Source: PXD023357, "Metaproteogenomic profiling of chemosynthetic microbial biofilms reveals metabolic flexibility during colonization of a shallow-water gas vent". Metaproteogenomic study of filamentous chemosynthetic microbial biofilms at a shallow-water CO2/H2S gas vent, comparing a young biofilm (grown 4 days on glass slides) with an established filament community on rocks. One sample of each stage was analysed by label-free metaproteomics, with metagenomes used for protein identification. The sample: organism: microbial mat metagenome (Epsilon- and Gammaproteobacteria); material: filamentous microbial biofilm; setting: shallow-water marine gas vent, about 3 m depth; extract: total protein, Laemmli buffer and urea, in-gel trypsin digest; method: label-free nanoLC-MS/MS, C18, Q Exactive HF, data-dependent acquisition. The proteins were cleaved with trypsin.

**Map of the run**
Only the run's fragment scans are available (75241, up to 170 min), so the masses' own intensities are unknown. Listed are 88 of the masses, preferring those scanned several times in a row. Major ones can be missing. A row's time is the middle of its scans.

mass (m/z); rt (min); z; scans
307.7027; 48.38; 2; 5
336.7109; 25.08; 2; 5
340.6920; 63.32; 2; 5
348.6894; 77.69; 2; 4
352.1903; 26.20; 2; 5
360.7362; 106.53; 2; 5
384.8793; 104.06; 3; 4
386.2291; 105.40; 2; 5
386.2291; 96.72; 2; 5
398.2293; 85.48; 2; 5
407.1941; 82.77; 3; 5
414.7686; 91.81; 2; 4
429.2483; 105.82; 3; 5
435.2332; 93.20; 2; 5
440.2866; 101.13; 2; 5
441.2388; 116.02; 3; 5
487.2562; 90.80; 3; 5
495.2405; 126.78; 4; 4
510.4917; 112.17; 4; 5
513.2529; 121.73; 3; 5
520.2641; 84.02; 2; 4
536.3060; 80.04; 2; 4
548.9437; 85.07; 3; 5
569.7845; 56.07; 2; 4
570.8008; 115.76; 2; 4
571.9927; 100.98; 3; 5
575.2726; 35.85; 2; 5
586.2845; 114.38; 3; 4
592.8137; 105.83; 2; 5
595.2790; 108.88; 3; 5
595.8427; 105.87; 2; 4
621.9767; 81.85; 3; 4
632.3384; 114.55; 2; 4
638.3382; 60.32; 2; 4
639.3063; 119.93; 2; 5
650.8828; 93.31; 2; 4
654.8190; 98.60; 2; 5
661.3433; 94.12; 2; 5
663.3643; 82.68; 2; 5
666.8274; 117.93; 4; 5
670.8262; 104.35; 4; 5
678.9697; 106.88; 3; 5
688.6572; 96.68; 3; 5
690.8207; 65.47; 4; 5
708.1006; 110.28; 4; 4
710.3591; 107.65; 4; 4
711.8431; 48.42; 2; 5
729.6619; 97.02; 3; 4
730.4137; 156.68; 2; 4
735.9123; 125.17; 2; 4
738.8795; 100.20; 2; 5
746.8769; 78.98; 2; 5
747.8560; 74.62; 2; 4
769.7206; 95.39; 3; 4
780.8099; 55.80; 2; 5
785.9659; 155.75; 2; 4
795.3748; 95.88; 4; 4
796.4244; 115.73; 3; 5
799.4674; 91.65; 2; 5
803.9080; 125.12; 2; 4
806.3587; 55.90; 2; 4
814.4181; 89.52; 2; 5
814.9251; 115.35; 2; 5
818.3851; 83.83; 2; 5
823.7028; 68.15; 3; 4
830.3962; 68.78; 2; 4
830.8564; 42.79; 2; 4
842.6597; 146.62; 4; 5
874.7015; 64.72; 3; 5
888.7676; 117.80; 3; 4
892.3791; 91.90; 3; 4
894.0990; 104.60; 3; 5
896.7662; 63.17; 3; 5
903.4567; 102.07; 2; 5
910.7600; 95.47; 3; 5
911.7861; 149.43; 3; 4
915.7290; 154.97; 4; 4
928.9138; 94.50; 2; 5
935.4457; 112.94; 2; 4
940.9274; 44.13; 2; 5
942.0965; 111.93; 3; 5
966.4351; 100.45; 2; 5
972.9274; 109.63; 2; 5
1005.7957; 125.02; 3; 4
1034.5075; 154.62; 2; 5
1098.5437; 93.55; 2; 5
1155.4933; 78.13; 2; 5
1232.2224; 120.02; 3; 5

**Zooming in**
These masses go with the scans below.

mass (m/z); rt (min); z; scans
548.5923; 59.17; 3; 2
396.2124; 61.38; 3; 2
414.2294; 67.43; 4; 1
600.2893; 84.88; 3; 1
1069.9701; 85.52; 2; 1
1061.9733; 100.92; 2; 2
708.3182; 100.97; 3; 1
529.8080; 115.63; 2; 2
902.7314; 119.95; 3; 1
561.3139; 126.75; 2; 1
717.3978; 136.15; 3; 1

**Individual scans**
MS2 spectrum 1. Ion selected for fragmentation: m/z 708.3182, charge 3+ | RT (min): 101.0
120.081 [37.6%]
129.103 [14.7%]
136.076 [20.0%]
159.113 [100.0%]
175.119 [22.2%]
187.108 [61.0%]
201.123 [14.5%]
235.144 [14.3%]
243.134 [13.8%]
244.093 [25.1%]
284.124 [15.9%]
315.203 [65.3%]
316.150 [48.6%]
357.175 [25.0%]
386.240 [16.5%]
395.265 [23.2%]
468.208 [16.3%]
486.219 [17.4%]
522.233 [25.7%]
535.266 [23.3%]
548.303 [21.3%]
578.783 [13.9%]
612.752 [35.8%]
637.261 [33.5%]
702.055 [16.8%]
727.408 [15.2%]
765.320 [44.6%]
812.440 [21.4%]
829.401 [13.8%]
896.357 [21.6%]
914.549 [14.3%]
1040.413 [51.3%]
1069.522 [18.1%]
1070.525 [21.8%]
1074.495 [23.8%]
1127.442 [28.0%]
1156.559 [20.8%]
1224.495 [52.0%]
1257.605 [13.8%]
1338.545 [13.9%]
Top hit: SVEIQDINPSGSMQDSMER
Confidence in the match: 99%
Peak assignments: 159.113 -> a2, 175.119 -> y1, 187.108 -> b2, 243.134 -> internal-EI, 244.093 -> internal-QD, 316.150 -> b3, 357.175 -> internal-IQD, 486.219 -> internal-EIQD, 522.233 -> y4, 612.752 -> y11++, 637.261 -> y5, 765.320 -> y6, 896.357 -> y7, 1040.413 -> y9, 1127.442 -> y10, 1224.495 -> y11, 1338.545 -> y12

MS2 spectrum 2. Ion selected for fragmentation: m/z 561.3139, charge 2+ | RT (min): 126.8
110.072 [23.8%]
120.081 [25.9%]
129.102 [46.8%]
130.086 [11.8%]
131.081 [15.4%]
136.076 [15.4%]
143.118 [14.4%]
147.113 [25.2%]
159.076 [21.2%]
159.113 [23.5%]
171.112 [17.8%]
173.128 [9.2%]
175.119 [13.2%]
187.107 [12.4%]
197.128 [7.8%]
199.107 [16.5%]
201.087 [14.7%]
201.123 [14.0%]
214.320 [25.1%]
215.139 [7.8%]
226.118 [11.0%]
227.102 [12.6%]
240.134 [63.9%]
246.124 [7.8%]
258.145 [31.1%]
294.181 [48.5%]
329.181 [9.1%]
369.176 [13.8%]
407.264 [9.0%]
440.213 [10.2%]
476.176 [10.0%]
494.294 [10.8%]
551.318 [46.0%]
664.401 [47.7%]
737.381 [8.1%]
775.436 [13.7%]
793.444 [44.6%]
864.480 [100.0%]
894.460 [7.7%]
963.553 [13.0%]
Top hit: ASVAELGSIFK
Confidence in the match: 99%
Peak assignments: 120.081 -> imm F, 129.102 -> y1-H2O, 130.086 -> y1-NH3, 131.081 -> a2, 143.118 -> internal-VA-CO, 147.113 -> y1, 159.076 -> b2, 159.113 -> internal-SV-CO, 171.112 -> internal-VA, 173.128 -> internal-SI-CO, 187.107 -> internal-SV, 201.087 -> internal-AE, 201.123 -> internal-SI, 240.134 -> b3-H2O, 258.145 -> b3, 294.181 -> y2, 329.181 -> b4, 407.264 -> y3, 440.213 -> b5-H2O, 494.294 -> y4, 551.318 -> y5, 664.401 -> y6, 775.436 -> y7-H2O, 793.444 -> y7, 864.480 -> y8, 963.553 -> y9

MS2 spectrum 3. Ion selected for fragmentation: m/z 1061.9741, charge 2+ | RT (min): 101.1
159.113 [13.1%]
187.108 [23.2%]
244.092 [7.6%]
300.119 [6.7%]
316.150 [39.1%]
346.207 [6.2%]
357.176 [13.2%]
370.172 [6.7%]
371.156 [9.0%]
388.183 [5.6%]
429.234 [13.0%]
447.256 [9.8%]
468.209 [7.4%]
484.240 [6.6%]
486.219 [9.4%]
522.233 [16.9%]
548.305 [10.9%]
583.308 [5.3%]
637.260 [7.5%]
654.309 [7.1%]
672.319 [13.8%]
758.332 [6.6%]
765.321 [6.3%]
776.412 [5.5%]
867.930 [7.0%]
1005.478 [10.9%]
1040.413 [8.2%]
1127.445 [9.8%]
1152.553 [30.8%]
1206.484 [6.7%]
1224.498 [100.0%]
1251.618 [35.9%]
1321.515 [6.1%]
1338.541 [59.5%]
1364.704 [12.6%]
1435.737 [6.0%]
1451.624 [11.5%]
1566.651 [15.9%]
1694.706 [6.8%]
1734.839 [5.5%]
The same neutral mass as scan 1, at another charge and at about the same time. The peaks in common include that scan's b3, y4, y5, y6, y9, y10, y11 and y12.
Top hit: SVEIQDINPSGSMQDSMER
Confidence in the match: 99%
Peak assignments: 159.113 -> a2, 187.108 -> b2, 244.092 -> internal-QD, 316.150 -> b3, 357.176 -> internal-IQD, 429.234 -> b4, 486.219 -> internal-EIQD, 522.233 -> y4, 637.260 -> y5, 654.309 -> b6-H2O, 672.319 -> b6, 765.321 -> y6, 1040.413 -> y9, 1127.445 -> y10, 1206.484 -> y11-H2O, 1224.498 -> y11, 1321.515 -> y12-NH3, 1338.541 -> y12, 1451.624 -> y13, 1566.651 -> y14, 1694.706 -> y15

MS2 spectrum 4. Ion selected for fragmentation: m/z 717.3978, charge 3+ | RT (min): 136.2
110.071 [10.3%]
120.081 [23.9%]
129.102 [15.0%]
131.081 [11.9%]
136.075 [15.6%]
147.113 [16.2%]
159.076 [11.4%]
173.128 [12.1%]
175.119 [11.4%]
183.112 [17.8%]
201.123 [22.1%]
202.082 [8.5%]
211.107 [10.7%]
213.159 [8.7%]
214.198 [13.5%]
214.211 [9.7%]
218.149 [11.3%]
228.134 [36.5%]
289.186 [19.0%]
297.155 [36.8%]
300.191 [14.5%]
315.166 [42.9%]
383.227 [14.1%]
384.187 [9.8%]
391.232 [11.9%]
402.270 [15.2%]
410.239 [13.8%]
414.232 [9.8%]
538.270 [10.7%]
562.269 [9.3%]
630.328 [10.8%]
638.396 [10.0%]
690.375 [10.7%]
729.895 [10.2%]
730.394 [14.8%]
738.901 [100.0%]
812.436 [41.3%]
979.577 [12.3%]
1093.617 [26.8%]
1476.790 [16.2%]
Top hit: LNSLVFPGTQGGPLMHVIAAK
Confidence in the match: 99%
Peak assignments: 110.071 -> imm H, 120.081 -> imm F, 129.102 -> y1-H2O, 131.081 -> internal-GT-CO, 147.113 -> y1, 159.076 -> internal-GT, 201.123 -> y2-NH3, 202.082 -> internal-NS, 211.107 -> b2-NH3, 213.159 -> internal-LV, 218.149 -> y2, 228.134 -> b2, 289.186 -> y3, 297.155 -> b3-H2O, 300.191 -> internal-SLV, 315.166 -> b3, 384.187 -> internal-PGTQ, 402.270 -> y4, 410.239 -> b4-H2O, 414.232 -> internal-NSLV, 638.396 -> y6, 690.375 -> y14++, 729.895 -> y15-H2O++, 730.394 -> y15-NH3++, 738.901 -> y15++, 812.436 -> y16++, 979.577 -> y9, 1093.617 -> y11, 1476.790 -> y15

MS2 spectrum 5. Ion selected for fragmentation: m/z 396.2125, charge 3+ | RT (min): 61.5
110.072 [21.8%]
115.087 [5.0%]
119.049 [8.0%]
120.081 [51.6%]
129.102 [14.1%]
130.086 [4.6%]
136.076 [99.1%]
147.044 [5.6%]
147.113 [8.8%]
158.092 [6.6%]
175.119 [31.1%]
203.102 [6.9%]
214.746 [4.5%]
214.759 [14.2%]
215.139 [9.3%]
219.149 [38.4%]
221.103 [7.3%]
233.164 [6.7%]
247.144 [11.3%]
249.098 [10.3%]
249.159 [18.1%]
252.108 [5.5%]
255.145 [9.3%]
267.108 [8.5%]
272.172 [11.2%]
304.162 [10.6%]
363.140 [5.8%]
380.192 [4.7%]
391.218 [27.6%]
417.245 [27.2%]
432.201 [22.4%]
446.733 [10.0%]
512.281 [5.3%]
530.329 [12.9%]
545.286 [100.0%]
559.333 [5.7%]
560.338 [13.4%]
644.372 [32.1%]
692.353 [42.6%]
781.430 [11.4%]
Top hit: YLEHNILER
Confidence in the match: 99%
Peak assignments: 110.072 -> imm H, 136.076 -> imm Y, 158.092 -> y1-NH3, 175.119 -> y1, 249.098 -> internal-EH-H2O, 249.159 -> a2, 252.108 -> internal-HN, 267.108 -> internal-EH, 304.162 -> y2, 380.192 -> internal-LEH, 391.218 -> y6++, 417.245 -> y3, 446.733 -> y7-H2O++, 512.281 -> y8++, 530.329 -> y4, 644.372 -> y5, 781.430 -> y6

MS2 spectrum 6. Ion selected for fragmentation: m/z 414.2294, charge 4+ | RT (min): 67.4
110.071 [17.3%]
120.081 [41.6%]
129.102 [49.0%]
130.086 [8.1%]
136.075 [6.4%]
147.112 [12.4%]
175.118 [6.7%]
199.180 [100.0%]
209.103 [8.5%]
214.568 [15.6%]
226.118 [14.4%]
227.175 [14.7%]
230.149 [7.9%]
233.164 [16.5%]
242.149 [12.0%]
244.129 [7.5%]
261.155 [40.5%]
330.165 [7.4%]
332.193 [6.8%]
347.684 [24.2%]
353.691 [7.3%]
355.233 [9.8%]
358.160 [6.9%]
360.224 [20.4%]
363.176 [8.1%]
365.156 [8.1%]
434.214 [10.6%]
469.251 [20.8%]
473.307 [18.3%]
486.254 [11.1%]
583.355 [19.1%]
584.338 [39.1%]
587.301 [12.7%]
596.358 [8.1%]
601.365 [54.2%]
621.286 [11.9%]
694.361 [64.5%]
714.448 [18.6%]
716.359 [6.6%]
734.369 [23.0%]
Top hit: LFTKEDIIPQHANK
Confidence in the match: 90%
Peak assignments: 110.071 -> imm H, 120.081 -> imm F, 129.102 -> y1-H2O, 130.086 -> y1-NH3, 147.112 -> y1, 233.164 -> a2, 244.129 -> y2-NH3, 332.193 -> y3, 347.684 -> y6++, 358.160 -> internal-EDI, 363.176 -> internal-PQH, 434.214 -> internal-PQHA, 469.251 -> y4, 486.254 -> internal-KEDI, 694.361 -> y6, 716.359 -> b6-H2O, 734.369 -> b6

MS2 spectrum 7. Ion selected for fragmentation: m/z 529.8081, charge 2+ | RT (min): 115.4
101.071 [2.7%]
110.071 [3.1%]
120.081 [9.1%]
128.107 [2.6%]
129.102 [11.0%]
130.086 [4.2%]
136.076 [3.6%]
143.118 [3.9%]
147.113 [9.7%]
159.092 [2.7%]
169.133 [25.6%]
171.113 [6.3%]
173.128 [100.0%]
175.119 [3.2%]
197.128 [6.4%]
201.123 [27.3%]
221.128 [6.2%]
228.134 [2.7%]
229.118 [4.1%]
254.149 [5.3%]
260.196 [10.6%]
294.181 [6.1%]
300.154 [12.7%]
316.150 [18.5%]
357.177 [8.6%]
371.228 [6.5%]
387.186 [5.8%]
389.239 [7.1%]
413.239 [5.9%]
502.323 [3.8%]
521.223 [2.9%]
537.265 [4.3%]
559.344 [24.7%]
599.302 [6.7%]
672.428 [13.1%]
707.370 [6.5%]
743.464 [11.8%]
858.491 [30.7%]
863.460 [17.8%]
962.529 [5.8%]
Top hit: SLDAIGIEIK
Confidence in the match: 99%
Peak assignments: 129.102 -> y1-H2O, 130.086 -> y1-NH3, 143.118 -> internal-IG-CO, 147.113 -> y1, 171.113 -> internal-IG, 173.128 -> a2, 201.123 -> b2, 229.118 -> internal-LD, 260.196 -> y2, 300.154 -> internal-LDA, 316.150 -> b3, 357.177 -> internal-DAIG, 371.228 -> y3-H2O, 387.186 -> b4, 389.239 -> y3, 413.239 -> internal-LDAI, 502.323 -> y4, 559.344 -> y5, 672.428 -> y6, 743.464 -> y7, 858.491 -> y8

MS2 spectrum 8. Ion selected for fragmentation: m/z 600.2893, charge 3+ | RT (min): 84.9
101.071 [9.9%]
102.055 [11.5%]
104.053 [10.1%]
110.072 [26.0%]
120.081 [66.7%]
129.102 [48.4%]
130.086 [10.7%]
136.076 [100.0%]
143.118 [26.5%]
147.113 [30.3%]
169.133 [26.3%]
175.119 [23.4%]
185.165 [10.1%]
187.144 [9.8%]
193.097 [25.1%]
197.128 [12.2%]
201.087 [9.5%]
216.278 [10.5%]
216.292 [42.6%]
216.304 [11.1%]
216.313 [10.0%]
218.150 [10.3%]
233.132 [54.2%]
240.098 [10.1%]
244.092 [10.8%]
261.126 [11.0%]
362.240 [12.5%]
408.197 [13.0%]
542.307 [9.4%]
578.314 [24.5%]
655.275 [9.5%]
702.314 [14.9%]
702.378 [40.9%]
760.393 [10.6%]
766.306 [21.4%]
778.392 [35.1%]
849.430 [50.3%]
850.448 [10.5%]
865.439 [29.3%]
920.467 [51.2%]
Top hit: M(ox)IFDDQLAAAESESKK
Confidence in the match: 99%
Peak assignments: 101.071 -> imm Q, 102.055 -> imm E, 104.053 -> imm M, 120.081 -> imm F, 129.102 -> y1-H2O, 130.086 -> y1-NH3, 147.113 -> y1, 197.128 -> b2-CH4SO, 201.087 -> internal-AE, 233.132 -> a2, 244.092 -> internal-DQ, 261.126 -> b2, 362.240 -> y3, 408.197 -> b3, 578.314 -> y5, 766.306 -> b6, 778.392 -> y7, 849.430 -> y8, 920.467 -> y9

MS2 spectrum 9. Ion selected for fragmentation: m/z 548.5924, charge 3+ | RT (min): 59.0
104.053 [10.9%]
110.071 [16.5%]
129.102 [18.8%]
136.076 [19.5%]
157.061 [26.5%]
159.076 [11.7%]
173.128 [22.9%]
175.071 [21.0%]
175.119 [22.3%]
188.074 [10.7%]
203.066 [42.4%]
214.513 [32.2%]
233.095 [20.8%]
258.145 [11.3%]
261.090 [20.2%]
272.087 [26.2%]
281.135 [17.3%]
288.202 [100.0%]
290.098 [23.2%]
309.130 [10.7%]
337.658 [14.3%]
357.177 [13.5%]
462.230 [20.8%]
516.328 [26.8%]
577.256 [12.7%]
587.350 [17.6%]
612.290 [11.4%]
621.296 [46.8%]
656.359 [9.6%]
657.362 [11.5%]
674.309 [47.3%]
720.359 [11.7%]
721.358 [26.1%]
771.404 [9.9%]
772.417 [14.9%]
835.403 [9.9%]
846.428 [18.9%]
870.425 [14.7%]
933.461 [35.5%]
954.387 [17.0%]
Top hit: SDSIGGGHSSGDALDIR
Confidence in the match: 99%
Peak assignments: 110.071 -> imm H, 175.071 -> a2, 175.119 -> y1, 203.066 -> b2, 258.145 -> internal-SIG, 272.087 -> b3-H2O, 288.202 -> y2, 290.098 -> b3, 309.130 -> internal-GGGH, 357.177 -> internal-GDAL, 587.350 -> y5, 612.290 -> y13-H2O++, 621.296 -> y13++, 721.358 -> y15++, 846.428 -> y8, 933.461 -> y9

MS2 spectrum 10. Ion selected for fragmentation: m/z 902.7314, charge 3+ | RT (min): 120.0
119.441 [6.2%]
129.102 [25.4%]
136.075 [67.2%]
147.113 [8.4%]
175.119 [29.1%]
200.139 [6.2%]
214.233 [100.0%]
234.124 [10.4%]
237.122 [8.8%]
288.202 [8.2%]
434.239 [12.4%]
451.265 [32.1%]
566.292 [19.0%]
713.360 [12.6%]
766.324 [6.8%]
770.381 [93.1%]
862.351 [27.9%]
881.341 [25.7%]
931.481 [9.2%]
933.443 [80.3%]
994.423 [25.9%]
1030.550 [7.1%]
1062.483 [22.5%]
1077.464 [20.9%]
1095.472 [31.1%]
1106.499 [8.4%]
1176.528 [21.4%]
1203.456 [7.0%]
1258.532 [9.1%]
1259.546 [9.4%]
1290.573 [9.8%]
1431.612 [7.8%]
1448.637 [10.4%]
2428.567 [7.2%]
Top hit: KAQYDC(cam)DITYGTNNEYGFDYLR
Confidence in the match: 99%
Peak assignments: 136.075 -> imm Y, 175.119 -> y1, 200.139 -> b2, 288.202 -> y2, 434.239 -> y3-NH3, 451.265 -> y3, 566.292 -> y4, 713.360 -> y5, 766.324 -> b6, 770.381 -> y6, 881.341 -> b7, 933.443 -> y7, 994.423 -> b8, 1062.483 -> y8, 1077.464 -> b9-H2O, 1095.472 -> b9, 1176.528 -> y9, 1258.532 -> b10, 1259.546 -> b10 M+1, 1290.573 -> y10, 1431.612 -> y12-NH3, 1448.637 -> y12

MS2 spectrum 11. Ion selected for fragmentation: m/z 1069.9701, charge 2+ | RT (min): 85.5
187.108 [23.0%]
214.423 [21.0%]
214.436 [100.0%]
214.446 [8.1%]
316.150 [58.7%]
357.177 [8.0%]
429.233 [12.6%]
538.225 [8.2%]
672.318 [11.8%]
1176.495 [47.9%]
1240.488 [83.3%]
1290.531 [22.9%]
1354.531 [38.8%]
Relative to scan 3, this peptide measures about 15.99 Da heavier. Recurring here: scan 3's b2, b3, b4 and b6. Shifted by that mass: scan 3's y4 to 538.225, y11 to 1240.488, y12 to 1354.531.
Top hit: SVEIQDINPSGSMQDSM(ox)ER
Confidence in the match: 80%
Close rivals: SVEIQDINPSGSM(ox)QDSMER 10%
Peak assignments for the first candidate: 187.108 -> b2, 316.150 -> b3, 357.177 -> internal-IQD, 429.233 -> b4, 538.225 -> y4, 672.318 -> b6, 1176.495 -> y11-CH4SO, 1240.488 -> y11, 1290.531 -> y12-CH4SO, 1354.531 -> y12

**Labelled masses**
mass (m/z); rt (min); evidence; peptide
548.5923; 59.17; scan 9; SDSIGGGHSSGDALDIR
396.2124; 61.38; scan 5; YLEHNILER
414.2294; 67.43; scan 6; LFTKEDIIPQHANK
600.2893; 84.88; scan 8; M(ox)IFDDQLAAAESESKK
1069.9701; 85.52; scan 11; SVEIQDINPSGSMQDSM(ox)ER (site uncertain)
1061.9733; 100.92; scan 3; SVEIQDINPSGSMQDSMER
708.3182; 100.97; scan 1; SVEIQDINPSGSMQDSMER
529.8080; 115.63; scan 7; SLDAIGIEIK
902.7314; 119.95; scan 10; KAQYDC(cam)DITYGTNNEYGFDYLR
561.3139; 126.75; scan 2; ASVAELGSIFK
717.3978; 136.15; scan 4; LNSLVFPGTQGGPLMHVIAAK